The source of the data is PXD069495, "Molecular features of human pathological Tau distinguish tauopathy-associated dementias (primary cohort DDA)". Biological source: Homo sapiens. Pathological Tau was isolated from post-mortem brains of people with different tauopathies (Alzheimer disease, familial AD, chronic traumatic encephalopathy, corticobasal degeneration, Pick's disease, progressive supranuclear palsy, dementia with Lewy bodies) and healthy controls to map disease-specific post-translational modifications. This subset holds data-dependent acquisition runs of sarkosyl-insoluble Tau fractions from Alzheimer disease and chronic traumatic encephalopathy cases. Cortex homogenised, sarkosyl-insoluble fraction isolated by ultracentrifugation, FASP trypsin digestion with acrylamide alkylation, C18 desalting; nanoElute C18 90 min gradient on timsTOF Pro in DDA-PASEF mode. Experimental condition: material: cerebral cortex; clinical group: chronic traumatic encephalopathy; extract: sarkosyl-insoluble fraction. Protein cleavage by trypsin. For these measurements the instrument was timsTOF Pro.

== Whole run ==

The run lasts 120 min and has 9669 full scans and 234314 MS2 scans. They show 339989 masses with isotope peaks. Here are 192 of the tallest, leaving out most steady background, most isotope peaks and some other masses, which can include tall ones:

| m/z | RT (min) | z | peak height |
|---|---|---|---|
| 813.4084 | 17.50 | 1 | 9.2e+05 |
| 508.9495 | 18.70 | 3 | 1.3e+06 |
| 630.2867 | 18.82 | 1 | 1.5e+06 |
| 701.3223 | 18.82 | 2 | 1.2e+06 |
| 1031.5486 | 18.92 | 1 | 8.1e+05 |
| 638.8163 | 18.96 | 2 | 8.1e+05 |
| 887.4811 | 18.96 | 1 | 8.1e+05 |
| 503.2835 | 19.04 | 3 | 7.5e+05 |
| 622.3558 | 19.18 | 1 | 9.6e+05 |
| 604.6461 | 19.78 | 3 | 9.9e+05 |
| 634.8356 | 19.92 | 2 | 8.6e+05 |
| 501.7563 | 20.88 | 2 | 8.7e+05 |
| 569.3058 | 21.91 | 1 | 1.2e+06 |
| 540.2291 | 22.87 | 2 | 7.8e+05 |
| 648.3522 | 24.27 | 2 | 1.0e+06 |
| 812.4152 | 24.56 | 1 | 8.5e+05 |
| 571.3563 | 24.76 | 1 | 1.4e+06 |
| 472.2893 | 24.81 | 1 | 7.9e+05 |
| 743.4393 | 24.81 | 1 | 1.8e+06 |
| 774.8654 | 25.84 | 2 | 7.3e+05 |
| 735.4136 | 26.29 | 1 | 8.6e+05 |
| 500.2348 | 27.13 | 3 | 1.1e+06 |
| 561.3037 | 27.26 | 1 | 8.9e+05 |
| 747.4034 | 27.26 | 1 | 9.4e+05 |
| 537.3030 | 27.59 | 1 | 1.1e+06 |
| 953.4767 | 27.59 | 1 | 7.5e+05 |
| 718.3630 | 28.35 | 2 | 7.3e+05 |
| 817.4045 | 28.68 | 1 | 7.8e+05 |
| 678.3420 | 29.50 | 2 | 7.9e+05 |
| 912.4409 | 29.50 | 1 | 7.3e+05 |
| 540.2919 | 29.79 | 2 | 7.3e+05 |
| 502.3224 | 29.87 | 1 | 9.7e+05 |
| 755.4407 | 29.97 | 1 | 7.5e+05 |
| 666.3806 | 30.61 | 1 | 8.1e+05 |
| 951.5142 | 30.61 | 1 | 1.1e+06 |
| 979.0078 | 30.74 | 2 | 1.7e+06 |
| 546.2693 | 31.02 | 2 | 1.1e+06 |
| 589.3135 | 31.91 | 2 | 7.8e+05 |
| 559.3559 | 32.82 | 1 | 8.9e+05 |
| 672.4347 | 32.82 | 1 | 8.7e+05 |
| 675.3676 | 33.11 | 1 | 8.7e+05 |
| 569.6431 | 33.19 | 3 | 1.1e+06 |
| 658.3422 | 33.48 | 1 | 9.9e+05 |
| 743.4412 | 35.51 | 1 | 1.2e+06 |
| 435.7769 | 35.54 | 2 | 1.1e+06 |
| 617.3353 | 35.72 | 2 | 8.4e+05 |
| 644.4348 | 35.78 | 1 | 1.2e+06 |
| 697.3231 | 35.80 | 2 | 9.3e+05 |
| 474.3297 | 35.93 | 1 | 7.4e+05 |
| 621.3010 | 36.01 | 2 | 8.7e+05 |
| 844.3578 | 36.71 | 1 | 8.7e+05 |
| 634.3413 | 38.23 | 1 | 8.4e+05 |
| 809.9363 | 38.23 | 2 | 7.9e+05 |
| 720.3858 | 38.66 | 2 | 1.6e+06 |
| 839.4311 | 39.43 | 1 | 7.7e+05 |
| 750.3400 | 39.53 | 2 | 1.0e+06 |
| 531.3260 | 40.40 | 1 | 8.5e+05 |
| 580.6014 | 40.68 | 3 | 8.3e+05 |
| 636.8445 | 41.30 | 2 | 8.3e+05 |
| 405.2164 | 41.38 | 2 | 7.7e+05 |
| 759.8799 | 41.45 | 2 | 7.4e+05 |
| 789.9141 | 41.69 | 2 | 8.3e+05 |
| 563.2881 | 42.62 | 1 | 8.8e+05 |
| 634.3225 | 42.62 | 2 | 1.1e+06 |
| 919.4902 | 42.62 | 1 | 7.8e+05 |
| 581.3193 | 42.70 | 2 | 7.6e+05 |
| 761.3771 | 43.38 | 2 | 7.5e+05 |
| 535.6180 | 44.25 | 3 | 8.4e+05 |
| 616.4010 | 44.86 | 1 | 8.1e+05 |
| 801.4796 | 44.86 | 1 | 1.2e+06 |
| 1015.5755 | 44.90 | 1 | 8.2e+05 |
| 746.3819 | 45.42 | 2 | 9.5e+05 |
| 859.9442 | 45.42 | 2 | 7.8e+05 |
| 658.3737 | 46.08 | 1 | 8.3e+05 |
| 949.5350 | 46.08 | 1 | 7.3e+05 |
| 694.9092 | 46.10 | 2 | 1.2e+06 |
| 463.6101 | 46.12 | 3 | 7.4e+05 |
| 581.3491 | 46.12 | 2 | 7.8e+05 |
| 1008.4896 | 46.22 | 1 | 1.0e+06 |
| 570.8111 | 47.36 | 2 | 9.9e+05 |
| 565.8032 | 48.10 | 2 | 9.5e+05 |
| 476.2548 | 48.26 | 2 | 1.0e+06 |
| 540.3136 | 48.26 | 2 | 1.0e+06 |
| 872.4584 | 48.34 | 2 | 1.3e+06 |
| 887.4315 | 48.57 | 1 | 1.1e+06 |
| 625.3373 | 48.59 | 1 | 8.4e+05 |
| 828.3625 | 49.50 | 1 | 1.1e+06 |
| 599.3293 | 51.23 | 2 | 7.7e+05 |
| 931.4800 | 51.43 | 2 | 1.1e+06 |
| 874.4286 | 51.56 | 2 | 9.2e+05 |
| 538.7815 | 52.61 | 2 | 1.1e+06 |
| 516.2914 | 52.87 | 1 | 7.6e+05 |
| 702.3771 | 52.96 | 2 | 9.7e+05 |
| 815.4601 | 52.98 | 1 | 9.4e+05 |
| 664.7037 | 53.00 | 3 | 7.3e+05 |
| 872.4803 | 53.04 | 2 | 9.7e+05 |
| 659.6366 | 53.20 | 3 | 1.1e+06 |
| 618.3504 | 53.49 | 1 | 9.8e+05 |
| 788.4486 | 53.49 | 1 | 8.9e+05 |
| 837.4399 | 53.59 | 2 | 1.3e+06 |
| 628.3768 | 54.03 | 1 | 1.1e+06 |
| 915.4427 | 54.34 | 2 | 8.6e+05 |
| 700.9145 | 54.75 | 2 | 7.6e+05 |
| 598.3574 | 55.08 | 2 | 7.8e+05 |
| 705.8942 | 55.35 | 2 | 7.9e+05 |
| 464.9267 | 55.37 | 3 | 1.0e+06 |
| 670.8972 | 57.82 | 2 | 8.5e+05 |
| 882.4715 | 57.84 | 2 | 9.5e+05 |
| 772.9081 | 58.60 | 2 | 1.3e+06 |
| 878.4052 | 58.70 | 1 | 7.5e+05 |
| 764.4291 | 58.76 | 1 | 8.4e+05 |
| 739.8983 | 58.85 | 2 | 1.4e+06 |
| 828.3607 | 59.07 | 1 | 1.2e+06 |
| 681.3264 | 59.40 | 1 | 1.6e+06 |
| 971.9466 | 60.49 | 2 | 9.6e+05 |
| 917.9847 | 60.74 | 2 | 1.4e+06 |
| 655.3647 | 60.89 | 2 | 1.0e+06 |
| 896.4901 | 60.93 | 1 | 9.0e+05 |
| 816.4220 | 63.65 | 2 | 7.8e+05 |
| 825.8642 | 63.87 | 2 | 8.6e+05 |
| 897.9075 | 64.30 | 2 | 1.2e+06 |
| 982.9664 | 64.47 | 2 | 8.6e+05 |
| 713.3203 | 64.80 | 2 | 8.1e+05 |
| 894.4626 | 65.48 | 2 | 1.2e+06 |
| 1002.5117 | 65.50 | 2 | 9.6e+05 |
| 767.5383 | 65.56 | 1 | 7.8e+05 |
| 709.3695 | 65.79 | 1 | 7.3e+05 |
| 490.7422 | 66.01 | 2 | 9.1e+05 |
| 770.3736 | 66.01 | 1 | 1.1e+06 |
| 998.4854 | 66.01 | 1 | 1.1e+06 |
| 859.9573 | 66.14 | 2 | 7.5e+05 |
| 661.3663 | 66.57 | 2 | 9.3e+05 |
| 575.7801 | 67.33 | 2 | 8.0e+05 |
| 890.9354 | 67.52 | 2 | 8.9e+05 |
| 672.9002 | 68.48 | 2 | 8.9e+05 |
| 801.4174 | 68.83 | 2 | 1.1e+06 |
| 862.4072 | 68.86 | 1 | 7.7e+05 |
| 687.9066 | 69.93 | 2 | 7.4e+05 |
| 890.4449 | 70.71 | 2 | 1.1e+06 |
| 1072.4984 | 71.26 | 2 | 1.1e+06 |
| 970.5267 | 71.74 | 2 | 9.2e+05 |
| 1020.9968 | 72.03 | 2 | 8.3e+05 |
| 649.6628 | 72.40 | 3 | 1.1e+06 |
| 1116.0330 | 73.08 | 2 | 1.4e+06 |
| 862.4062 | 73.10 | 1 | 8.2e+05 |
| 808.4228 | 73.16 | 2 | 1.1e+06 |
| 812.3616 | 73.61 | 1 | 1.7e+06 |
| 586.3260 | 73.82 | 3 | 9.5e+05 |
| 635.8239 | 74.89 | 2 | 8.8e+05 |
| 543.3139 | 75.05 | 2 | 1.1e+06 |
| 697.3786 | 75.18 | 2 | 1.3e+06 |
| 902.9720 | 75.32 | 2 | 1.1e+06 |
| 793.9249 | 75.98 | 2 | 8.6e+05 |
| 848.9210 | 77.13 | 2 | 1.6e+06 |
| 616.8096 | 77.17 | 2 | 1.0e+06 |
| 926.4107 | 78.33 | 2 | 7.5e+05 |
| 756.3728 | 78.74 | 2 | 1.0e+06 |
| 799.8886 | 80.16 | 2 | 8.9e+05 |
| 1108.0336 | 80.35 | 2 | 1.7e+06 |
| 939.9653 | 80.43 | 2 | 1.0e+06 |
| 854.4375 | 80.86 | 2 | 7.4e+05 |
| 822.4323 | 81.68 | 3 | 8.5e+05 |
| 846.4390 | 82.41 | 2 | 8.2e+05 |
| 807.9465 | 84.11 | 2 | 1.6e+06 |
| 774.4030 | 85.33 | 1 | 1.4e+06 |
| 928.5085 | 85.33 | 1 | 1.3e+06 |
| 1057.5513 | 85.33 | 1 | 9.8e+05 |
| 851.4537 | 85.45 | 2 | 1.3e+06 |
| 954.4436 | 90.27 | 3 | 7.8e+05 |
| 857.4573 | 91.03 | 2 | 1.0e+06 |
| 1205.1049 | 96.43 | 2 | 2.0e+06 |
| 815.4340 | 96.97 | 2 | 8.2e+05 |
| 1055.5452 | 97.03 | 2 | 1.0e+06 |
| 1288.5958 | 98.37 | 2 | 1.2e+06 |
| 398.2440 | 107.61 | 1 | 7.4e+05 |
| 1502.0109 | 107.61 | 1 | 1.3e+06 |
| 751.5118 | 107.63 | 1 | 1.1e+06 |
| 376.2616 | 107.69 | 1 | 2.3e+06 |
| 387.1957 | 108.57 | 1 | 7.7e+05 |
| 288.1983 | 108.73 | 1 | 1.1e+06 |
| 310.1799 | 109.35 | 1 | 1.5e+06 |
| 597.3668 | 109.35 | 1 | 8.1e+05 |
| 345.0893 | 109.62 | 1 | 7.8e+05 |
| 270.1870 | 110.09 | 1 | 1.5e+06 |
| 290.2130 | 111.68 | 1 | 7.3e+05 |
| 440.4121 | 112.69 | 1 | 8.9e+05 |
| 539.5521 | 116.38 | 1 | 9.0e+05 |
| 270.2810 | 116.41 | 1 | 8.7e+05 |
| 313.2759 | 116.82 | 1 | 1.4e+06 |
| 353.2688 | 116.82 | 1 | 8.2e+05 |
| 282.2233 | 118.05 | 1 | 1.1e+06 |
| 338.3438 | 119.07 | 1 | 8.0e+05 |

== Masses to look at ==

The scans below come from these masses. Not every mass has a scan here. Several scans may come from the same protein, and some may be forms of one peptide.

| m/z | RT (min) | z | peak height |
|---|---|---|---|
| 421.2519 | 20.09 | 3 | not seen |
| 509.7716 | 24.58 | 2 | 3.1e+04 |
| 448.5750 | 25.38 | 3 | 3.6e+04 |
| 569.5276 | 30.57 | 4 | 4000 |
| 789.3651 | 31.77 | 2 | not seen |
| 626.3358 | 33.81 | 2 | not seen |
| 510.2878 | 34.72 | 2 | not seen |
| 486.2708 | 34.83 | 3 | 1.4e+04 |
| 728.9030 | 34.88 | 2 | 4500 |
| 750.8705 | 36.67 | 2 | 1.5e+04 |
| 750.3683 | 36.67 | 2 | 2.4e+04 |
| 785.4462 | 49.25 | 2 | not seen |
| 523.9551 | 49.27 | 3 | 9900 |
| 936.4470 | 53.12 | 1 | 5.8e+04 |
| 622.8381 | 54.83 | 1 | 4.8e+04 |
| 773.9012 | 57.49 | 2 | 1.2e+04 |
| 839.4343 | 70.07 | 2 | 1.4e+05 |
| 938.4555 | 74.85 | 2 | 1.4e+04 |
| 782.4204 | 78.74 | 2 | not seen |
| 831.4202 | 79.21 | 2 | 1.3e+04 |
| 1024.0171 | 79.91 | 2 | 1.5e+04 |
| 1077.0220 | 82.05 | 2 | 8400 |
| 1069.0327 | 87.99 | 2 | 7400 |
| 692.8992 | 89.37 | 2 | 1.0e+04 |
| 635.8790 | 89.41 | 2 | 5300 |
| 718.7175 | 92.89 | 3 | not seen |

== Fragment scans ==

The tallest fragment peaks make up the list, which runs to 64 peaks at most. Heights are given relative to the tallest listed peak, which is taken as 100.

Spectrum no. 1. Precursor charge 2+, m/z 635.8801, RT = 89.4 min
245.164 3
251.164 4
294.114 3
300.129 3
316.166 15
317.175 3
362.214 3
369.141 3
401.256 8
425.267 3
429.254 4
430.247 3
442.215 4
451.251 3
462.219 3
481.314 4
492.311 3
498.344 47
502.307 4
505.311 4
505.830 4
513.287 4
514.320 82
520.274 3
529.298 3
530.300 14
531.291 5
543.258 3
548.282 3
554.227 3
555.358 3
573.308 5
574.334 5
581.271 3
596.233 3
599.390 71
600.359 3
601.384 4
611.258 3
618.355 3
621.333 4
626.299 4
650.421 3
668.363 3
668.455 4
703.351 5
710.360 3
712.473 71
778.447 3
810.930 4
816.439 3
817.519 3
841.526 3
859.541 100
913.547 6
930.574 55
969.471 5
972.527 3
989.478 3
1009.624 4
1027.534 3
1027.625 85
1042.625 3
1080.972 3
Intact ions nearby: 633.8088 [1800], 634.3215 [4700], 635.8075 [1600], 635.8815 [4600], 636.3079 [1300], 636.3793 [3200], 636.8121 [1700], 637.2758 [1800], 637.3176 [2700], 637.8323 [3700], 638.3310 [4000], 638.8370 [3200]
Likeliest peptide: SGVPAFLTPLLR - secure
Assigned peaks: y4 at 498.34 | y5 at 599.39 | y6 at 712.47 | y7 at 859.54 | y8 at 930.57 | y9 at 1027.63 | y9++ at 514.32 | y4-NH3 at 481.31 | y7-H2O at 841.53 | y8-NH3 at 913.55 | y9-H2O at 1009.62 | y9-H2O++ at 505.31 | int. PAF at 316.17 | int. PAFL at 429.25 | int. PAFLT at 530.30

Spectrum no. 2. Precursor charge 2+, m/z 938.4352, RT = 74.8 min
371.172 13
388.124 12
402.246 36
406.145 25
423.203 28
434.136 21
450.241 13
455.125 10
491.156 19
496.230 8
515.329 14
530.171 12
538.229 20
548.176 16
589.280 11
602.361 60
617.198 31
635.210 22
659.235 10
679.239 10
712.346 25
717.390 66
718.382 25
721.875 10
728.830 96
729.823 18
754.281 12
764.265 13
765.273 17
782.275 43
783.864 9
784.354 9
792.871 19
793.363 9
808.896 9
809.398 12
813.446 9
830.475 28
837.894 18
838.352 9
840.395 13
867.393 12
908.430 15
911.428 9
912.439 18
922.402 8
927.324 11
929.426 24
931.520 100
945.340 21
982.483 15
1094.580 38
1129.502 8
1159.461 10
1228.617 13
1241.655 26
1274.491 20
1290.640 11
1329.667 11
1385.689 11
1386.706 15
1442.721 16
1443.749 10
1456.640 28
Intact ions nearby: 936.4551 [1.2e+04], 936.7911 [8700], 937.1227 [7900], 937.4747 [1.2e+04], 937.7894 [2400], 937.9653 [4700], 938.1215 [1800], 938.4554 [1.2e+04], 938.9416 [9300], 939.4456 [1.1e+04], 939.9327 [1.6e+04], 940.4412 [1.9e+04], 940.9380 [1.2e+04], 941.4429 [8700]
Likeliest peptide: SDGC[Propionamide]GGSFYTLDSLNLR - secure
Assigned peaks: y3 at 402.25 | y4 at 515.33 | y5 at 602.36 | y6 at 717.39 | y7 at 830.48 | y8 at 931.52 | y9 at 1094.58 | y10 at 1241.66 | y12 at 1385.69 | y13 at 1442.72 | y13++ at 721.88 | y14++ at 808.90 | b4 at 434.14 | b5 at 491.16 | b6 at 548.18 | b7 at 635.21 | b8 at 782.28 | b9 at 945.34 | b11 at 1159.46 | b12 at 1274.49 | y7-NH3 at 813.45 | b6-H2O at 530.17 | b7-H2O at 617.20 | b8-H2O at 764.27 | b9-H2O at 927.32 | a8 at 754.28 | precursor-H2O++ at 929.43 | y14++ isotope at 809.40

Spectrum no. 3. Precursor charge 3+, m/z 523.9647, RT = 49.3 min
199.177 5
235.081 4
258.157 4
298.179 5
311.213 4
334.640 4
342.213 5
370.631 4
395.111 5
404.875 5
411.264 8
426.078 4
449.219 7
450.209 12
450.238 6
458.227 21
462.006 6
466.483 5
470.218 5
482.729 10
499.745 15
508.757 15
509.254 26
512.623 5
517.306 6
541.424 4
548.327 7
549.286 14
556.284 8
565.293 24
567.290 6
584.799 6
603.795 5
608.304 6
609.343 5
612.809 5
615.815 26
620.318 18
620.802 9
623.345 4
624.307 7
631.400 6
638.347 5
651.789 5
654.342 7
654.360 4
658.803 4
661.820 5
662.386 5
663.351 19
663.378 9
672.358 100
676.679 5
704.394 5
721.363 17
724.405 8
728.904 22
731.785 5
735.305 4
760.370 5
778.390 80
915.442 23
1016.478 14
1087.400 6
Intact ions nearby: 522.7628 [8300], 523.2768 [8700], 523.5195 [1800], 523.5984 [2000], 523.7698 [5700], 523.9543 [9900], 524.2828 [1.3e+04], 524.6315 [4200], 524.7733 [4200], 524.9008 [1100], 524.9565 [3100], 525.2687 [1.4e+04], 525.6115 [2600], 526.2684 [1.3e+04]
Likeliest peptide: LILTLTHGTAVC[Propionamide]TR - secure
Assigned peaks: y3 at 450.21 | y4 at 549.29 | y5 at 620.32 | y6 at 721.36 | y7 at 778.39 | y8 at 915.44 | y8++ at 458.23 | y9 at 1016.48 | y9++ at 508.76 | y10++ at 565.29 | y11++ at 615.82 | y12++ at 672.36 | y13++ at 728.90 | y2-H2O at 258.16 | y7-H2O at 760.37 | y8-H2O++ at 449.22 | y9-H2O++ at 499.75 | y10-H2O++ at 556.28 | y12-H2O++ at 663.35 | a2 at 199.18

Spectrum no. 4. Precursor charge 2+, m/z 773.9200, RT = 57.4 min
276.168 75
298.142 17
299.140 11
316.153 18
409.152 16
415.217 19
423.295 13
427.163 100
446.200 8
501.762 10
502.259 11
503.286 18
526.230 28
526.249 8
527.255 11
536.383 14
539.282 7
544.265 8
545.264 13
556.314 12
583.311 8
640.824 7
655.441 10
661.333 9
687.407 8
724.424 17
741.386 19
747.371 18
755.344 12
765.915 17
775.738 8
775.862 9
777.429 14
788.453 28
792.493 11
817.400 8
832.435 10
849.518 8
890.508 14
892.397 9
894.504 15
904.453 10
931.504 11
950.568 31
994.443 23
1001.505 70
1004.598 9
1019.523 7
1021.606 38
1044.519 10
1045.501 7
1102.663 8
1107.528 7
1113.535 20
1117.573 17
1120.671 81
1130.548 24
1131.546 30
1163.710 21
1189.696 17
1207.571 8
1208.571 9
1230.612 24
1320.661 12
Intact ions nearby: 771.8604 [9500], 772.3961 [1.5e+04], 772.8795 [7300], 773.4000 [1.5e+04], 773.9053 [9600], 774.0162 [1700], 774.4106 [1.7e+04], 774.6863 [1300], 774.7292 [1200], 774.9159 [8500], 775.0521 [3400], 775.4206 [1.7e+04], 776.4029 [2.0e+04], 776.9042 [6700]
Against scan 3, this peptide measures about 23.05 Da lighter. Moved by the same mass: that scan's y3 to 427.16, y4 to 526.23, y7 to 755.34, y8 to 892.40.
Likeliest peptide: LILTLTHGTAVC[Trioxidation]TR - probable
Assigned peaks: y2 at 276.17 | y3 at 427.16 | y4 at 526.23 | y7 at 755.34 | y8 at 892.40 | y11 at 1207.57 | y12 at 1320.66 | b6 at 655.44 | b7 at 792.49 | b8 at 849.52 | b9 at 950.57 | b10 at 1021.61 | b11 at 1120.67 | y3-H2O at 409.15 | b4-H2O at 423.30 | b5-H2O at 536.38 | b11-H2O at 1102.66 | y11 isotope at 1208.57

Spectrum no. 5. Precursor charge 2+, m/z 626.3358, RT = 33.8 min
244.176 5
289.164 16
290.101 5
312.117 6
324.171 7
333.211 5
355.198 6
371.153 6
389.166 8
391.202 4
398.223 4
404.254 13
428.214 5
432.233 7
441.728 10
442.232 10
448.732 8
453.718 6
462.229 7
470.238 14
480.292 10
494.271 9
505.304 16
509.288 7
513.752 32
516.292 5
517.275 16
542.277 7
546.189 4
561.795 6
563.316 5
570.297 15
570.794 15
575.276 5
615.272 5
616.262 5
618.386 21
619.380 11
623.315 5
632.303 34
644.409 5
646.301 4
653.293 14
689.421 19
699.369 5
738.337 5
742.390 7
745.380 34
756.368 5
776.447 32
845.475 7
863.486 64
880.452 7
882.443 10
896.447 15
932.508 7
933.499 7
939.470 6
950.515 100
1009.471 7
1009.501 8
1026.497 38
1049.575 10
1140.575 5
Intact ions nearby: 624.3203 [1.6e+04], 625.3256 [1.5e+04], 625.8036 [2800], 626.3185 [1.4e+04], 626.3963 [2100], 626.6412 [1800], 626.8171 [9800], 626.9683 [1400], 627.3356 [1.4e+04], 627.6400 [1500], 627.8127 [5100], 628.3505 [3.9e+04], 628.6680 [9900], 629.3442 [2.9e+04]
Likeliest peptide: SDVSSSALTASVK - probable
Assigned peaks: y3 at 333.21 | y4 at 404.25 | y5 at 505.30 | y6 at 618.39 | y7 at 689.42 | y8 at 776.45 | y9 at 863.49 | y10 at 950.52 | y11 at 1049.58 | b4 at 389.17 | y9-H2O at 845.48 | y10-H2O at 932.51 | y10-NH3 at 933.50 | y11-H2O++ at 516.29 | b4-H2O at 371.15 | b7-H2O at 616.26

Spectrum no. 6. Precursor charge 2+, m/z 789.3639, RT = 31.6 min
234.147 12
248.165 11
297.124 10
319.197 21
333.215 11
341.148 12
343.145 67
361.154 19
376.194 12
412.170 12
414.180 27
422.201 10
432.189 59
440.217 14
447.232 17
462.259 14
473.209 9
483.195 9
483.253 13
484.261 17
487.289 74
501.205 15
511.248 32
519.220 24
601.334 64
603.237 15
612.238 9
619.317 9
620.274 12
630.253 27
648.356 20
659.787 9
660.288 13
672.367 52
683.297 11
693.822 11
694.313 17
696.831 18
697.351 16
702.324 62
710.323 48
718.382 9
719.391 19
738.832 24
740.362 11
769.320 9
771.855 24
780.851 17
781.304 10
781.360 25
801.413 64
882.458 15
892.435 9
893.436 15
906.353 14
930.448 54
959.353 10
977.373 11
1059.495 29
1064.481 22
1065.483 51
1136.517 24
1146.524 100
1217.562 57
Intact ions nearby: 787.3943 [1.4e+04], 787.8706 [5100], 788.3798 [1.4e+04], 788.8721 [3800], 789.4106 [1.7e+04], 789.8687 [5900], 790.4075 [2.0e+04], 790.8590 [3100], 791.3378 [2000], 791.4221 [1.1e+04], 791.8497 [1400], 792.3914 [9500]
Likeliest peptide: SSWASEEEANPAATK - secure
Assigned peaks: y2 at 248.17 | y3 at 319.20 | y5 at 487.29 | y6 at 601.33 | y7 at 672.37 | y8 at 801.41 | y9 at 930.45 | y10 at 1059.50 | y11 at 1146.52 | y12 at 1217.56 | y13++ at 702.32 | b3 at 361.15 | b4 at 432.19 | b5 at 519.22 | b8 at 906.35 | b9 at 977.37 | y13-NH3++ at 693.82 | b3-H2O at 343.15 | b4-H2O at 414.18 | b5-H2O at 501.21 | b6-H2O at 630.25 | precursor-NH3++ at 780.85
Looks chimeric with: VGPDAAGDC[Propionamide]VTAASGGR/2 at m/z 787.87, with y4 at 376.19 | b5 at 440.22 | y5 at 447.23 | b6 at 511.25 | y7 at 619.32 | b8 at 683.30 | y8 at 718.38 | y9 at 892.44 | y11 at 1064.48

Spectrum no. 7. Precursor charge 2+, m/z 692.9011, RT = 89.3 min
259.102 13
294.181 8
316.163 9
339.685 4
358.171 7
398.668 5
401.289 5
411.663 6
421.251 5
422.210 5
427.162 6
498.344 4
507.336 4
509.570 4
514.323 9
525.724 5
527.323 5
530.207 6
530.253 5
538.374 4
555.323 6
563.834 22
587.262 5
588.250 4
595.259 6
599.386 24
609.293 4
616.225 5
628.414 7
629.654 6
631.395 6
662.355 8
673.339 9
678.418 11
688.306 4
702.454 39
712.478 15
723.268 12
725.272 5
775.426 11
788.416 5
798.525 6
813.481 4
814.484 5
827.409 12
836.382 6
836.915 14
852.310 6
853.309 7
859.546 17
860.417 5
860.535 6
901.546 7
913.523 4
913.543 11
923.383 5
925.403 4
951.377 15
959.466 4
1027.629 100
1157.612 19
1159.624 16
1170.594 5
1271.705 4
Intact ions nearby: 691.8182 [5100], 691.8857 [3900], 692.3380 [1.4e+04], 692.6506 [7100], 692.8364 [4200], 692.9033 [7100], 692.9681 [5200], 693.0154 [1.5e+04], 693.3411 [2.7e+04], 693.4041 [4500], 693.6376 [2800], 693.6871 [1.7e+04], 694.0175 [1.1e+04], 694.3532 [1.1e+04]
Against scan 1, this peptide measures about 114.04 Da heavier. Recurring here: scan 1's y4, y5, y6, y7, y9 and y9++.
Likeliest peptide: NSGVPAFLTPLLR - secure
Assigned peaks: y3 at 401.29 | y4 at 498.34 | y5 at 599.39 | y6 at 712.48 | y7 at 859.55 | y9 at 1027.63 | y9++ at 514.32 | b3 at 259.10 | b4 at 358.17 | b7 at 673.34 | y8-NH3 at 913.54

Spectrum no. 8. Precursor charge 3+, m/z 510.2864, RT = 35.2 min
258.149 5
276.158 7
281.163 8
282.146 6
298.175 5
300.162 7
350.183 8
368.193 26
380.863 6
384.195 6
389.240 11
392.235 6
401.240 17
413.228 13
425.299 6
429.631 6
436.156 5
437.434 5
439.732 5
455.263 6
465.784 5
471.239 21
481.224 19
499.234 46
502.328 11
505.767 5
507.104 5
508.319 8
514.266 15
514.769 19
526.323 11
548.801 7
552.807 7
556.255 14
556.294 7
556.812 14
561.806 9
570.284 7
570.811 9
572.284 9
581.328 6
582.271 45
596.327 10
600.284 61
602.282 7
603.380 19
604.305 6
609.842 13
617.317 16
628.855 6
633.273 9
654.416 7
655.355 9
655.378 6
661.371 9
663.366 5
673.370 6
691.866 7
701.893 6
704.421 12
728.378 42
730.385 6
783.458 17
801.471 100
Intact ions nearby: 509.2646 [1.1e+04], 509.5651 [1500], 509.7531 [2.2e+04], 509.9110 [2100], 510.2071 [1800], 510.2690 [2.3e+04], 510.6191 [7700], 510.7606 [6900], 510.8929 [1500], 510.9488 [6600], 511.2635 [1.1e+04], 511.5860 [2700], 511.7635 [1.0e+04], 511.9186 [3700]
Likeliest peptide: QVAS[Dehydrated]MTKPTTIIEK - probable
Assigned peaks: y2 at 276.16 | y3 at 389.24 | y4 at 502.33 | y5 at 603.38 | y6 at 704.42 | y7 at 801.47 | y7++ at 401.24 | y10++ at 581.33 | b4 at 368.19 | b5 at 499.23 | b6 at 600.28 | b7 at 728.38 | b10++ at 514.27 | b11++ at 570.81 | b13++ at 691.87 | y2-H2O at 258.15 | y7-H2O at 783.46 | y7-H2O++ at 392.24 | b3-H2O at 281.16 | b3-NH3 at 282.15 | b4-H2O at 350.18 | b5-H2O at 481.22 | b6-H2O at 582.27 | b11-H2O++ at 561.81 | a5 at 471.24 | a6 at 572.28 | int. PTTII at 526.32

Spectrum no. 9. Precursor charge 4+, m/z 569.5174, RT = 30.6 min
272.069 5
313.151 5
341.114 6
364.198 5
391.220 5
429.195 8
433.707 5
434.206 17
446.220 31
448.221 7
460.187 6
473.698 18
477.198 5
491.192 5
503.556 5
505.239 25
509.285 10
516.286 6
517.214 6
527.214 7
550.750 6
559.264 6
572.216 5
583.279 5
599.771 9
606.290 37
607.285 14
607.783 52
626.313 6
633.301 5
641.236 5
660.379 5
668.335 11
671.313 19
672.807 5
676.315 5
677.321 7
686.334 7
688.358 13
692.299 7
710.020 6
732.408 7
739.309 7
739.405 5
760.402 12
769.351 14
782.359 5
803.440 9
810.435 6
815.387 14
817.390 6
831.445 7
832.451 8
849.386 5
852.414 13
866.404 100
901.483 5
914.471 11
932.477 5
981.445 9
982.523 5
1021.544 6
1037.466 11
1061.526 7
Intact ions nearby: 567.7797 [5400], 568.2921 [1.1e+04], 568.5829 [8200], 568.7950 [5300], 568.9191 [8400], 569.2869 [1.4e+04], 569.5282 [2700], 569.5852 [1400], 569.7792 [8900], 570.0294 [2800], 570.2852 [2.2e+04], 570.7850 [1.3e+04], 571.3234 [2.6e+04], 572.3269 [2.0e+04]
Likeliest peptide: FVLRDEATEPGDQENKPC[Propionamide]R - probable
Assigned peaks: y3 at 446.22 | y5 at 688.36 | y6 at 817.39 | y9++ at 559.26 | y10++ at 607.78 | y18+++ at 710.02 | b6 at 760.40 | b7 at 831.45 | b8 at 932.48 | b9 at 1061.53 | y3-NH3 at 429.20 | y9-NH3++ at 550.75 | b8-H2O at 914.47 | a6 at 732.41 | a7 at 803.44 | int. PGDQE at 527.21

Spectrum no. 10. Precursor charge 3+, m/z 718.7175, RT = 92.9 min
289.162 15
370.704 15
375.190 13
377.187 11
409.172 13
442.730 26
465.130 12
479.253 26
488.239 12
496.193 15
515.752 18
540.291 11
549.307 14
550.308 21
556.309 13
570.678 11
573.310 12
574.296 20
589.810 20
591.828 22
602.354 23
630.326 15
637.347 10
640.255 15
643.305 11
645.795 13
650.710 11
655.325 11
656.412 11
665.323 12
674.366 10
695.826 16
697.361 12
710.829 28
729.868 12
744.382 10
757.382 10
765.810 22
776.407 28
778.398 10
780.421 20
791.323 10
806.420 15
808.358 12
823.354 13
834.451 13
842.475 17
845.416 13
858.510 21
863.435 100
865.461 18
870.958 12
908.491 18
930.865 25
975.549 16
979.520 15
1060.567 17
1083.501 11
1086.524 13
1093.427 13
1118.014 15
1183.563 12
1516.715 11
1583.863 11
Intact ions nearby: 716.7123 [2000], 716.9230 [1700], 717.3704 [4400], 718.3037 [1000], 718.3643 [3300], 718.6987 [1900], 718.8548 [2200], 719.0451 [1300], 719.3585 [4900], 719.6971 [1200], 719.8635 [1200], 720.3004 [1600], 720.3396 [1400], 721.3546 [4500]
Likeliest peptide: IQELSFSPYLISC[Propionamide]TVINR - uncertain
Assigned peaks: y2 at 289.16 | y5 at 602.35 | y6 at 776.41 | y7 at 863.44 | y7-H2O at 845.42

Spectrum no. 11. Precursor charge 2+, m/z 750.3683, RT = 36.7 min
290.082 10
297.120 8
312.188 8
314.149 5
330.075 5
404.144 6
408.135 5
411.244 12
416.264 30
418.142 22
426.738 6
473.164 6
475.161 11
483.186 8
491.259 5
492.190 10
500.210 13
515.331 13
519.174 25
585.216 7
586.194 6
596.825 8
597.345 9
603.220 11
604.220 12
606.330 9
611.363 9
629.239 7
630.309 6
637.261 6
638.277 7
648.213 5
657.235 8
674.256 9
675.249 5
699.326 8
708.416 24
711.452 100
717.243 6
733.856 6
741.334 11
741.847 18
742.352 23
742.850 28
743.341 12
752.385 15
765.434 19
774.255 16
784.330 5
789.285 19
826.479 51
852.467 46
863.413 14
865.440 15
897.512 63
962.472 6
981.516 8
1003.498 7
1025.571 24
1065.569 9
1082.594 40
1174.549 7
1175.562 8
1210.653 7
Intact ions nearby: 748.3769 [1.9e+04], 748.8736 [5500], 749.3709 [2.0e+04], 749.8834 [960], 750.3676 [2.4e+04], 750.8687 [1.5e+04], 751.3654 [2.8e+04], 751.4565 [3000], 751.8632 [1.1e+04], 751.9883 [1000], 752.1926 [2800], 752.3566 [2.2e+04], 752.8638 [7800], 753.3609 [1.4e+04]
Likeliest peptide: C[Propionamide]DQGQADPVVAVAR - secure
Assigned peaks: y4 at 416.26 | y5 at 515.33 | y7 at 711.45 | y8 at 826.48 | y9 at 897.51 | y10 at 1025.57 | y11 at 1082.59 | y12 at 1210.65 | b2 at 290.08 | b3 at 418.14 | b4 at 475.16 | b5 at 603.22 | b6 at 674.26 | b7 at 789.29 | y11-NH3 at 1065.57 | y12-H2O++ at 596.83 | b5-NH3 at 586.19 | b6-NH3 at 657.24 | int. QGQ at 314.15

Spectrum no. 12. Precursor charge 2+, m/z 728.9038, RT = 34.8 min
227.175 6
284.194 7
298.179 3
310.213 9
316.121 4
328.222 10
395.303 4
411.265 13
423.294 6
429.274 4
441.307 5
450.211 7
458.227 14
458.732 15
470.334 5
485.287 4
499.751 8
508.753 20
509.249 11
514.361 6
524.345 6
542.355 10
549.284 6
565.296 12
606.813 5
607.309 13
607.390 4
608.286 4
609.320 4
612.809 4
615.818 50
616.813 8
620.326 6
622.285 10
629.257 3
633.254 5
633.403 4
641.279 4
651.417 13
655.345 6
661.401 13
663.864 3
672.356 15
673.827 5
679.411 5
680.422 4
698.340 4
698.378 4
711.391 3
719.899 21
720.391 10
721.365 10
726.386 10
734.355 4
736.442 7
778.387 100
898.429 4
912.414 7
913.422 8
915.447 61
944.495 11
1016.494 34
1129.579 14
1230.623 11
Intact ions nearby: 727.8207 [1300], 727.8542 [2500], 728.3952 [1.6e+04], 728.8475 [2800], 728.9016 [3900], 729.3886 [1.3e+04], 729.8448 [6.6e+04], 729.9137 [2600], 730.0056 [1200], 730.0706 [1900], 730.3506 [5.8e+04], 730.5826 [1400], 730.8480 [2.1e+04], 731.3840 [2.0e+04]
Compared with scan 3, this peptide measures about 113.08 Da lighter. Shared peaks include that scan's y7, y8, y8++, y9, y9++, y10++, y11++ and y12++.
Likeliest peptide: ILTLTHGTAVC[Propionamide]TR - secure
Assigned peaks: y3 at 450.21 | y4 at 549.28 | y5 at 620.33 | y6 at 721.37 | y7 at 778.39 | y8 at 915.45 | y8++ at 458.23 | y9 at 1016.49 | y9++ at 508.75 | y10 at 1129.58 | y10++ at 565.30 | y11 at 1230.62 | y11++ at 615.82 | y12++ at 672.36 | b2 at 227.18 | b3 at 328.22 | b4 at 441.31 | b5 at 542.36 | b6 at 679.41 | b7 at 736.44 | y8-NH3 at 898.43 | y9-H2O++ at 499.75 | y11-H2O++ at 606.81 | y11-NH3++ at 607.31 | b3-H2O at 310.21 | b4-H2O at 423.29 | b5-H2O at 524.35 | b6-H2O at 661.40 | a5 at 514.36 | a6 at 651.42 | precursor-H2O++ at 719.90 | precursor-NH3++ at 720.39 | int. LTLT at 429.27 | y8++ isotope at 458.73

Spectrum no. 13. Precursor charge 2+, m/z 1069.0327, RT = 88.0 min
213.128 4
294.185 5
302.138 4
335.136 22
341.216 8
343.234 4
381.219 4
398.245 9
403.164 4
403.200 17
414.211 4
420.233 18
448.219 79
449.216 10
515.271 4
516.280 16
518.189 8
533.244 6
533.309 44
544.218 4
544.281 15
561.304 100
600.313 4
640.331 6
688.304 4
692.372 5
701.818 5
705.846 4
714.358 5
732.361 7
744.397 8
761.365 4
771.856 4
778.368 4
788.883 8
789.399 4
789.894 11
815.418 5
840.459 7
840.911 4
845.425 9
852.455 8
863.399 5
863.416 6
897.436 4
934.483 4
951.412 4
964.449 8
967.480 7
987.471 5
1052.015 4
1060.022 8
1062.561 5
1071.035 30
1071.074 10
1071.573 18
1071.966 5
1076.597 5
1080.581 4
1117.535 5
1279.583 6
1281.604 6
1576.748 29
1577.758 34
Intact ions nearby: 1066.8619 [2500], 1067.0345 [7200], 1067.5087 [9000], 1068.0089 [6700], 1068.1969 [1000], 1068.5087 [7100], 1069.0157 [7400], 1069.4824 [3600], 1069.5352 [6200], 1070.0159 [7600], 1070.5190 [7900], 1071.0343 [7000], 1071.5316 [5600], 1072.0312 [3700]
Likeliest peptide: GYNLLPSITDVTMENNLSR - probable
Assigned peaks: y6 at 732.36 | y7 at 863.40 | y8 at 964.45 | y11 at 1279.58 | y14 at 1576.75 | y14++ at 788.88 | y15++ at 845.43 | b3 at 335.14 | b4 at 448.22 | b5 at 561.30 | y6-H2O at 714.36 | b5-NH3 at 544.28 | b8-H2O at 840.46 | a5 at 533.31 | precursor-H2O++ at 1060.02 | int. NLL at 341.22 | y14 isotope at 1577.76

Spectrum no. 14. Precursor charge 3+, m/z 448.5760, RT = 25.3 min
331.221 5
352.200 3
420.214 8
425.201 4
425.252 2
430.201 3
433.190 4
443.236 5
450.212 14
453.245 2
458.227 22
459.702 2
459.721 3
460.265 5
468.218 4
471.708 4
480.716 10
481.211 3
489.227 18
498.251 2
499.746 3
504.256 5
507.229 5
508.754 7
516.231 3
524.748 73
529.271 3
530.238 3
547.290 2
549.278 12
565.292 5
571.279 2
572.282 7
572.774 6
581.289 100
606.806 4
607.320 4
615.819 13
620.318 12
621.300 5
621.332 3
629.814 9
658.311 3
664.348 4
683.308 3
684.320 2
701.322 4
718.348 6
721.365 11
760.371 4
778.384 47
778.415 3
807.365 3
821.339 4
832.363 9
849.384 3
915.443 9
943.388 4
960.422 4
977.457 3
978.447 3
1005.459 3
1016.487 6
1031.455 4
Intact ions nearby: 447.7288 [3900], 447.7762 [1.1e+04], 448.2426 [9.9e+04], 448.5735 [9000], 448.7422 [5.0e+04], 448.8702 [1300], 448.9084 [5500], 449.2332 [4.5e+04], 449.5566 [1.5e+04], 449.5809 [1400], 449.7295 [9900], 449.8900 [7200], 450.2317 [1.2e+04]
Compared with scan 12, the neutral mass is about 113.09 Da lighter. Recurring here: scan 12's y6, y7, y8, y8++, y9, y9++, y10++ and y11++.
Likeliest peptide: LTLTHGTAVC[Propionamide]TR - secure
Assigned peaks: y3 at 450.21 | y4 at 549.28 | y5 at 620.32 | y6 at 721.37 | y7 at 778.38 | y8 at 915.44 | y8++ at 458.23 | y9 at 1016.49 | y9++ at 508.75 | y10++ at 565.29 | y11++ at 615.82 | y3-NH3 at 433.19 | y7-H2O at 760.37 | y9-H2O++ at 499.75 | y11-H2O++ at 606.81 | int. LTH at 352.20 | int. TLTH at 453.25

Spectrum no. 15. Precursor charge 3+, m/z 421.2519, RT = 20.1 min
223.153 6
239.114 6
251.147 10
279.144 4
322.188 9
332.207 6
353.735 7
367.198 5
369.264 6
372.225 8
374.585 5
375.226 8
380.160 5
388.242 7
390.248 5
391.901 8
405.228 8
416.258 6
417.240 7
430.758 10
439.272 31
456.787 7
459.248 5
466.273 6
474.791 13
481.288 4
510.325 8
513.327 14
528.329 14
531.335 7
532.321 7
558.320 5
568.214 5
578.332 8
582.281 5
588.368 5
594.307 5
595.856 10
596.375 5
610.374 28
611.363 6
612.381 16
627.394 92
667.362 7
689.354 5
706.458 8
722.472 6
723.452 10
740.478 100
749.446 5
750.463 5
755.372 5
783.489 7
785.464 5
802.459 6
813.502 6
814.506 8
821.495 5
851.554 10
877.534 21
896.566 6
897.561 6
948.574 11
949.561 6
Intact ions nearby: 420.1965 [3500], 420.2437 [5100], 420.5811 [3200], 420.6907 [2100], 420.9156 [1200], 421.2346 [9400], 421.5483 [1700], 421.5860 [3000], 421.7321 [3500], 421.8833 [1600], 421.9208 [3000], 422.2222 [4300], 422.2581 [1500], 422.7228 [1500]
Likeliest peptide: AELAHLVRPQK - secure
Assigned peaks: y3 at 372.23 | y4 at 528.33 | y5 at 627.39 | y6 at 740.48 | y7 at 877.53 | y7++ at 439.27 | y8 at 948.57 | y8++ at 474.79 | y9++ at 531.34 | y10++ at 595.86 | b10++ at 558.32 | y5-NH3 at 610.37 | y6-NH3 at 723.45 | y7-NH3++ at 430.76 | y8-NH3++ at 466.27 | b4-H2O at 367.20 | int. LAH at 322.19 | int. LVR at 369.26 | int. VRPQ at 481.29

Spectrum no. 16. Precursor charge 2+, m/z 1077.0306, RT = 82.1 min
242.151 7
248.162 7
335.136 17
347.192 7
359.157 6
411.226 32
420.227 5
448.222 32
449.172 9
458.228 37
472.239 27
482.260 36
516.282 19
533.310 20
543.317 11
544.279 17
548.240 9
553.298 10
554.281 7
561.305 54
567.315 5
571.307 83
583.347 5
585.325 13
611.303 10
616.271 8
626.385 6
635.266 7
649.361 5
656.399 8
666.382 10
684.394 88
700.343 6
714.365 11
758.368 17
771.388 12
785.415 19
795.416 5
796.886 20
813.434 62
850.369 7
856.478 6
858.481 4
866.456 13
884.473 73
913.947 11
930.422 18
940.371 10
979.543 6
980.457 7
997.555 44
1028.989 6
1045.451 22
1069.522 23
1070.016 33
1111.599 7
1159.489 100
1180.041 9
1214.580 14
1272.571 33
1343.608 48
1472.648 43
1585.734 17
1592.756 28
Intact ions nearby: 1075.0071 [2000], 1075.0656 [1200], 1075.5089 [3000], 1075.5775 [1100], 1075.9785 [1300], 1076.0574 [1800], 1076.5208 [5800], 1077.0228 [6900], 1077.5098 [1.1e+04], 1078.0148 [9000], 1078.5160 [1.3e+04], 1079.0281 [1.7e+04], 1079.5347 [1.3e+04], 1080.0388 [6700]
Against scan 13, this peptide measures about 16.00 Da heavier. The peaks in common include scan 13's b3, b4 and b5. Shifted by that mass, divided by the ion's charge: scan 13's y8 to 980.46, y14 to 1592.76, y14++ to 796.89.
Likeliest peptide: GYNLLPSITDVTM[Oxidation]ENNLSR - probable
Assigned peaks: y8 at 980.46 | y14 at 1592.76 | y14++ at 796.89 | b3 at 335.14 | b4 at 448.22 | b5 at 561.31 | b8 at 858.48 | y6-H2O at 714.37 | b5-NH3 at 544.28 | a4 at 420.23 | a5 at 533.31
Looks chimeric with: VTEQLIEAINNGDFEAYTK/2 at m/z 1078.03, with y2 at 248.16 | y3 at 411.23 | b4 at 458.23 | y4 at 482.26 | b5 at 571.31 | y5 at 611.30 | b6 at 684.39 | b7 at 813.43 | b8 at 884.47 | y8 at 930.42 | b9 at 997.56 | b10 at 1111.60

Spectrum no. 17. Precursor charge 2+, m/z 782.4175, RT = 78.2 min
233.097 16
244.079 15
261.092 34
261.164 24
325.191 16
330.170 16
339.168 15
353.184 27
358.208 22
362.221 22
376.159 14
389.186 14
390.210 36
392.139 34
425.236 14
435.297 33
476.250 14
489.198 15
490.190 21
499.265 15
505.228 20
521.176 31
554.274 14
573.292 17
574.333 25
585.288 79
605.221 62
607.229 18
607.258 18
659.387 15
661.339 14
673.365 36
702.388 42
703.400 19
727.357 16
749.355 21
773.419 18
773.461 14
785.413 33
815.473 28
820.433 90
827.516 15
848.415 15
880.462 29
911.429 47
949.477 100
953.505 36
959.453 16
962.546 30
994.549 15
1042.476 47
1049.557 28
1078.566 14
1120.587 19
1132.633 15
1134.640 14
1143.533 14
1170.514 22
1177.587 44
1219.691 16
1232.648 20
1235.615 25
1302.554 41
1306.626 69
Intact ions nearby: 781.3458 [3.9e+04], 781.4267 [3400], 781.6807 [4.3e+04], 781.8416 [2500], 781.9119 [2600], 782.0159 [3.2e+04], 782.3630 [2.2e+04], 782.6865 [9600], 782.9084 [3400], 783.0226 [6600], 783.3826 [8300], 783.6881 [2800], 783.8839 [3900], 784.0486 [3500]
Likeliest peptide: N[Deamidated]SAASGLFIQAIQSR - favoured
Assigned peaks: y3 at 390.21 | y5 at 574.33 | y6 at 702.39 | y7 at 815.47 | y8 at 962.55 | y10 at 1132.63 | y11 at 1219.69 | b6 at 489.20 | b8 at 749.36 | precursor-H2O++ at 773.42

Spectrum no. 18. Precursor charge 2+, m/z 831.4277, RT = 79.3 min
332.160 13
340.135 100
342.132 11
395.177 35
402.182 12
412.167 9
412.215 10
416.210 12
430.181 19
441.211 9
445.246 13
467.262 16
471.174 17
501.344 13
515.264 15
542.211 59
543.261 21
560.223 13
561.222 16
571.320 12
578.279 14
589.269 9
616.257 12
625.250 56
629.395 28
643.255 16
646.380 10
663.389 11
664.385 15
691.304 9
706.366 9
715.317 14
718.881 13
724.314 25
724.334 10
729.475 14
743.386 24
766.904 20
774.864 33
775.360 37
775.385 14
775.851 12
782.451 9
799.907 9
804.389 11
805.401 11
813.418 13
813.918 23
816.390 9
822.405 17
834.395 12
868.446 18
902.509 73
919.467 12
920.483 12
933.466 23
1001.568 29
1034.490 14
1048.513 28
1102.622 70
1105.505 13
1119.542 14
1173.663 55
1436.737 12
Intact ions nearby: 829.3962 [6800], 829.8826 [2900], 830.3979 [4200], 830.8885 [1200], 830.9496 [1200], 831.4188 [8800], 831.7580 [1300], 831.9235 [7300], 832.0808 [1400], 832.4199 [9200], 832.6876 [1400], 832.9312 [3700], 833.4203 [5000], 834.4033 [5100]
Likeliest peptide: EPMMATVC[Propionamide]VQQLLK - secure
Assigned peaks: y4 at 501.34 | y5 at 629.40 | y7 at 902.51 | y8 at 1001.57 | y9 at 1102.62 | y10 at 1173.66 | y13++ at 766.90 | b5 at 560.22 | b3-H2O at 340.14 | b4-H2O at 471.17 | b5-H2O at 542.21 | b6-H2O at 643.26 | precursor-H2O++ at 822.41 | int. C[Propionamide]VQ at 402.18

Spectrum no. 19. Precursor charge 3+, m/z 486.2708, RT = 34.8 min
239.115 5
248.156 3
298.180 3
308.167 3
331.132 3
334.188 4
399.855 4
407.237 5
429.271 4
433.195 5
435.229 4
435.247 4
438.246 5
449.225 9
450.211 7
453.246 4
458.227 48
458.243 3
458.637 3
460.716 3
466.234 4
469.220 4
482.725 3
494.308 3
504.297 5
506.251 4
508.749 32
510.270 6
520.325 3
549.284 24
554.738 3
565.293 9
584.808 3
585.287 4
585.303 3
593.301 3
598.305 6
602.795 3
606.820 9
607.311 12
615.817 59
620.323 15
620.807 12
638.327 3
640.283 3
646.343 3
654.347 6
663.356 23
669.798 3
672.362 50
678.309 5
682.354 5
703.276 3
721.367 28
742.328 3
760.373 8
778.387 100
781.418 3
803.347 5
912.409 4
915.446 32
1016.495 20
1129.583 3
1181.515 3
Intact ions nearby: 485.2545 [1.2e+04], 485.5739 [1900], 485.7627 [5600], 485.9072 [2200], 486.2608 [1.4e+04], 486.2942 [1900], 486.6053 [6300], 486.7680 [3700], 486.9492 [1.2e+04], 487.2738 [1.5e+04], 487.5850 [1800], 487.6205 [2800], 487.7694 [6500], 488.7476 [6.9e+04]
Same neutral mass as scan 12, in a different charge state and at about the same time. Shared peaks include that scan's y8, y8++, y9, y9++, y10, y10++, y11++ and y12++.
Likeliest peptide: ILTLTHGTAVC[Propionamide]TR - secure
Assigned peaks: y3 at 450.21 | y4 at 549.28 | y5 at 620.32 | y6 at 721.37 | y7 at 778.39 | y8 at 915.45 | y8++ at 458.23 | y9 at 1016.50 | y9++ at 508.75 | y10 at 1129.58 | y10++ at 565.29 | y11++ at 615.82 | y12++ at 672.36 | b10++ at 504.30 | y7-H2O at 760.37 | y8-H2O++ at 449.23 | y11-H2O++ at 606.82 | y11-NH3++ at 607.31 | y12-H2O++ at 663.36 | int. TH at 239.12 | int. LTLT at 429.27 | int. TLTH at 453.25

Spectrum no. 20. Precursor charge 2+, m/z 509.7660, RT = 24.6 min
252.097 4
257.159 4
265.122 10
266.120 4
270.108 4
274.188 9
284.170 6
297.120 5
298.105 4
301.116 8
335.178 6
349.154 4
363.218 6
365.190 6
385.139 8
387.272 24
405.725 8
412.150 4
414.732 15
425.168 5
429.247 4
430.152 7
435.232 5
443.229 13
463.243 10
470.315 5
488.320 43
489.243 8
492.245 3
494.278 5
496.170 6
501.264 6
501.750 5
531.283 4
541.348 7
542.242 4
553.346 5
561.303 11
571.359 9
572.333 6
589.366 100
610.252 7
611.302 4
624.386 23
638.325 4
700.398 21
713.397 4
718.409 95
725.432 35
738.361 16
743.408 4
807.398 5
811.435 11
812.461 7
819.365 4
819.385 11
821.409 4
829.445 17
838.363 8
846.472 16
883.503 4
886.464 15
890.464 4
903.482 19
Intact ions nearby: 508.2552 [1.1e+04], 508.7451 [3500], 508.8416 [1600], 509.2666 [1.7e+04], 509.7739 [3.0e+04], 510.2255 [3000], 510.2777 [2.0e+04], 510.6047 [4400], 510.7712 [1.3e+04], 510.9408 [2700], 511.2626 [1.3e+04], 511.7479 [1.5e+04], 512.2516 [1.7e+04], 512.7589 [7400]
Likeliest peptide: DGQETTLVR - secure
Assigned peaks: y2 at 274.19 | y3 at 387.27 | y4 at 488.32 | y5 at 589.37 | y6 at 718.41 | y7 at 846.47 | y8 at 903.48 | b3 at 301.12 | b4 at 430.15 | y2-NH3 at 257.16 | y4-H2O at 470.32 | y5-H2O at 571.36 | y5-NH3 at 572.33 | y6-H2O at 700.40 | y7-NH3 at 829.45 | y7-H2O++ at 414.73 | y8-NH3 at 886.46 | b4-H2O at 412.15

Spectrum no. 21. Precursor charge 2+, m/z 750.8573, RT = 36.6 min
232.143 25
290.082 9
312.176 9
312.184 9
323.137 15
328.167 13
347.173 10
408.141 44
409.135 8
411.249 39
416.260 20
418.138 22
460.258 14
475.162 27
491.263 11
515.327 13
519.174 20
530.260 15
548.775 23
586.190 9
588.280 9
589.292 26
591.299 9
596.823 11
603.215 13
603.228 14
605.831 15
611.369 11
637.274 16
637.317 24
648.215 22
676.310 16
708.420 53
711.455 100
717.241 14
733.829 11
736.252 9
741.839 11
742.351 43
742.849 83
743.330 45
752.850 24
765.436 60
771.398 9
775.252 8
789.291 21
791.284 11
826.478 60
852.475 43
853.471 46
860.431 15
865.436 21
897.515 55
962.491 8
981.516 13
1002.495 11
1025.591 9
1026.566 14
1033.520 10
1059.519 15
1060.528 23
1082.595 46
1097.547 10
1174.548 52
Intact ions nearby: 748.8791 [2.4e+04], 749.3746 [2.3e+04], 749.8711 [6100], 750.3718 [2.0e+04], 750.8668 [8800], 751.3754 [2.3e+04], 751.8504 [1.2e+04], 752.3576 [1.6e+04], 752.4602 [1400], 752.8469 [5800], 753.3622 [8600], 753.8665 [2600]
Likeliest peptide: C[Propionamide]DQGQADPVVAVAR via the M+1 peak - probable
Assigned peaks: y4 at 416.26 | y5 at 515.33 | y7 at 711.46 | y8 at 826.48 | y9 at 897.52 | y10 at 1025.59 | y11 at 1082.60 | y12++ at 605.83 | b2 at 290.08 | b3 at 418.14 | b4 at 475.16 | b5 at 603.22 | b7 at 789.29 | y12-H2O++ at 596.82 | b5-NH3 at 586.19 | precursor-NH3++ at 741.84

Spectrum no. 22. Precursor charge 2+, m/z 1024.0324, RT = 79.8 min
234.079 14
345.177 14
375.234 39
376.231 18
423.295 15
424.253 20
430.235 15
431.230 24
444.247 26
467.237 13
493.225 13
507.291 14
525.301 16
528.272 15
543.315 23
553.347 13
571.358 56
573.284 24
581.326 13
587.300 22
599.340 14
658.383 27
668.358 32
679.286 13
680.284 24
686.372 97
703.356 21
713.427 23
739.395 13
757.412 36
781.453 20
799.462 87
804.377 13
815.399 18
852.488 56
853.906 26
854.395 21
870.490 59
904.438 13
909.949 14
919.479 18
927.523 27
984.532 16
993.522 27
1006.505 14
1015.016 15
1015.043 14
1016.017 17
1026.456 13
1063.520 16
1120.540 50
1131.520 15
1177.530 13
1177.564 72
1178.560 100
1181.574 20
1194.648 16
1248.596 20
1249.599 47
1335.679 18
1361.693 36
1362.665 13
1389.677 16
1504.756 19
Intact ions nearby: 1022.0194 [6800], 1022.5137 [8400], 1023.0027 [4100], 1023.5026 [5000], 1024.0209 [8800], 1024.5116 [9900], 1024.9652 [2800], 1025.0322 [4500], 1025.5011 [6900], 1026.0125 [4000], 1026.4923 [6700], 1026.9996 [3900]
Likeliest peptide: SGSIVELIAGGGSSC[Propionamide]SPVLSR - secure
Assigned peaks: y3 at 375.23 | y5 at 571.36 | y6 at 658.38 | y8 at 919.48 | y9 at 1006.51 | y10 at 1063.52 | y11 at 1120.54 | y12 at 1177.56 | y13 at 1248.60 | y14 at 1361.69 | b4 at 345.18 | b5 at 444.25 | b6 at 573.28 | b7 at 686.37 | b8 at 799.46 | b9 at 870.49 | b10 at 927.52 | b11 at 984.53 | b15 at 1389.68 | y5-H2O at 553.35 | y7-NH3 at 815.40 | b7-H2O at 668.36 | b8-H2O at 781.45 | b9-H2O at 852.49 | precursor-H2O++ at 1015.02 | y12 isotope at 1178.56

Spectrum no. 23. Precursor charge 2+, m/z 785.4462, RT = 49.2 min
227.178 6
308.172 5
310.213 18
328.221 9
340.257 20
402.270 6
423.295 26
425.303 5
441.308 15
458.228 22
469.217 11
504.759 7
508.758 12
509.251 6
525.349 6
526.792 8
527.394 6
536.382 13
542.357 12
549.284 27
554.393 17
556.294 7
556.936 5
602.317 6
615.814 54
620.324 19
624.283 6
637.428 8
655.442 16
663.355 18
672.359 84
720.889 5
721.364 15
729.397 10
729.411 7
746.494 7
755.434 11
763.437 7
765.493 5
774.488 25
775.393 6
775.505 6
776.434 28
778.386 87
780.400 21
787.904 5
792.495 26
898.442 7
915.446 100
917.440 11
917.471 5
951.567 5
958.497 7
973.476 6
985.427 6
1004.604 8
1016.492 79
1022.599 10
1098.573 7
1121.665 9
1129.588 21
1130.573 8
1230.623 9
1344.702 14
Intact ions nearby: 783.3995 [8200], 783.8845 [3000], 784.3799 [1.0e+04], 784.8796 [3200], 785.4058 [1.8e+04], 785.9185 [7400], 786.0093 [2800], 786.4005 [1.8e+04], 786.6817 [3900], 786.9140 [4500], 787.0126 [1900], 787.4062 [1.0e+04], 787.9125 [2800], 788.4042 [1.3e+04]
Same neutral mass as scan 3, in a different charge state and at about the same time. Recurring here: scan 3's y6, y7, y8, y8++, y9, y9++, y11++ and y12++.
Likeliest peptide: LILTLTHGTAVC[Propionamide]TR - secure
Assigned peaks: y4 at 549.28 | y5 at 620.32 | y6 at 721.36 | y7 at 778.39 | y8 at 915.45 | y8++ at 458.23 | y9 at 1016.49 | y9++ at 508.76 | y10 at 1129.59 | y11 at 1230.62 | y11++ at 615.81 | y12++ at 672.36 | b2 at 227.18 | b3 at 340.26 | b4 at 441.31 | b5 at 554.39 | b6 at 655.44 | b7 at 792.50 | y5-H2O at 602.32 | y10-H2O++ at 556.29 | y12-H2O++ at 663.36 | b4-H2O at 423.30 | b5-H2O at 536.38 | b6-H2O at 637.43 | b7-H2O at 774.49 | precursor-H2O++ at 776.43 | int. ILT-H2O at 310.21 | int. ILT at 328.22

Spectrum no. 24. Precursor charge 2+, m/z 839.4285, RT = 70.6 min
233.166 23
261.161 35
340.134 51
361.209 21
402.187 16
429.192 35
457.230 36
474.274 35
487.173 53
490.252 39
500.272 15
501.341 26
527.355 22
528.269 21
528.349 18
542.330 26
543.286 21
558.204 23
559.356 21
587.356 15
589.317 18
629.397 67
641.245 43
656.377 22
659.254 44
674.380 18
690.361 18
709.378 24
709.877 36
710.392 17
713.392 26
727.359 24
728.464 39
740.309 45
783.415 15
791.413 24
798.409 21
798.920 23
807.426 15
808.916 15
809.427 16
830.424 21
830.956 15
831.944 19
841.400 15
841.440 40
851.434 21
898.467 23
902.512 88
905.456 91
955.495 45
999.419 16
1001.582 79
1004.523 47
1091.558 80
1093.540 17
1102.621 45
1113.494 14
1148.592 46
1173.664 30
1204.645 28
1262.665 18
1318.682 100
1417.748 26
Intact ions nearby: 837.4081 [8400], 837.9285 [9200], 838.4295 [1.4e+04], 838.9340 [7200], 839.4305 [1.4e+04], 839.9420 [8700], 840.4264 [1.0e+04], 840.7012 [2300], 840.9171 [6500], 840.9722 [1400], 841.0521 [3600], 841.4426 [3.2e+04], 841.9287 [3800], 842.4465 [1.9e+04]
Relative to scan 18, the neutral mass is about 16.00 Da heavier. The peaks in common include that scan's y4, y5, y7, y8, y9 and y10.
Likeliest peptide: EPMM[Oxidation]ATVC[Propionamide]VQQLLK - secure
Assigned peaks: y4 at 501.34 | y5 at 629.40 | y6 at 728.46 | y7 at 902.51 | y8 at 1001.58 | y9 at 1102.62 | y10 at 1173.66 | b3-H2O at 340.13 | b4-H2O at 487.17 | b5-H2O at 558.20 | b6-H2O at 659.25 | precursor-CH4SO++ at 807.43 | precursor-H2O++ at 830.42

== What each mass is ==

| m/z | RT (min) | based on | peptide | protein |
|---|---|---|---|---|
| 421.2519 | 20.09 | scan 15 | AELAHLVRPQK | HTT |
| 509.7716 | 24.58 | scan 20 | DGQETTLVR | FABP3 |
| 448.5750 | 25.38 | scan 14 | LTLTHGTAVC[Propionamide]TR | FABP3 |
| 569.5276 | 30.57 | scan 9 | FVLRDEATEPGDQENKPC[Propionamide]R | HTT |
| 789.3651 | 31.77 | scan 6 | SSWASEEEANPAATK | HTT |
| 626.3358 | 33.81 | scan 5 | SDVSSSALTASVK | HTT |
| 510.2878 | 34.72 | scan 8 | QVAS[Dehydrated]MTKPTTIIEK | FABP3 |
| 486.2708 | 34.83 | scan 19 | ILTLTHGTAVC[Propionamide]TR | FABP3 |
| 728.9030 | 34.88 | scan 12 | ILTLTHGTAVC[Propionamide]TR | FABP3 |
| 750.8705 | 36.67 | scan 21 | C[Propionamide]DQGQADPVVAVAR via the M+1 peak | HTT |
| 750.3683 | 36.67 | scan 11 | C[Propionamide]DQGQADPVVAVAR | HTT |
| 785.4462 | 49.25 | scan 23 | LILTLTHGTAVC[Propionamide]TR | FABP3 |
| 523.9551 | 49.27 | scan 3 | LILTLTHGTAVC[Propionamide]TR | FABP3 |
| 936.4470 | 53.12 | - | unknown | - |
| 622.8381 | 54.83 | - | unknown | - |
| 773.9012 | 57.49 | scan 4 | LILTLTHGTAVC[Trioxidation]TR | FABP3 |
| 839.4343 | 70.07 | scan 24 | EPMM[Oxidation]ATVC[Propionamide]VQQLLK | HTT |
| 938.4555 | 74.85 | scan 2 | SDGC[Propionamide]GGSFYTLDSLNLR | HTT |
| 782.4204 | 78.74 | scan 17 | N[Deamidated]SAASGLFIQAIQSR (uncertain) | HTT, if the peptide is right |
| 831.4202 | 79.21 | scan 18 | EPMMATVC[Propionamide]VQQLLK | HTT |
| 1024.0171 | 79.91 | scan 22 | SGSIVELIAGGGSSC[Propionamide]SPVLSR | HTT |
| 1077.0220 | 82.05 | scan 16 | GYNLLPSITDVTM[Oxidation]ENNLSR | HTT |
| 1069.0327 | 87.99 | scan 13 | GYNLLPSITDVTMENNLSR | HTT |
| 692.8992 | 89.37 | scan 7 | NSGVPAFLTPLLR | HTT |
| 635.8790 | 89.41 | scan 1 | SGVPAFLTPLLR | HTT |
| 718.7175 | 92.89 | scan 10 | IQELSFSPYLISC[Propionamide]TVINR (uncertain) | HTT, if the peptide is right |

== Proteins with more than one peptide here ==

- Scans 1, 2, 5, 6, 7, 9, 11, 13, 15, 16, 18, 21, 22 and 24: 11 peptides of Huntingtin (HTT, P42858). These scans cover residues 191-201, 417-437, 459-471, 647-665, 942-955, 986-1004, 1107-1121, 1304-1317, 1805-1821 and 2381-2393 of its 3142 residues. Scans 10 and 17 may belong here too.
- Scans 3, 4, 8, 12, 14, 19, 20 and 23: 5 peptides of Fatty acid-binding protein, heart (FABP3, P05413). These scans cover residues 32-45, 99-107 and 114-127 of its 133 residues.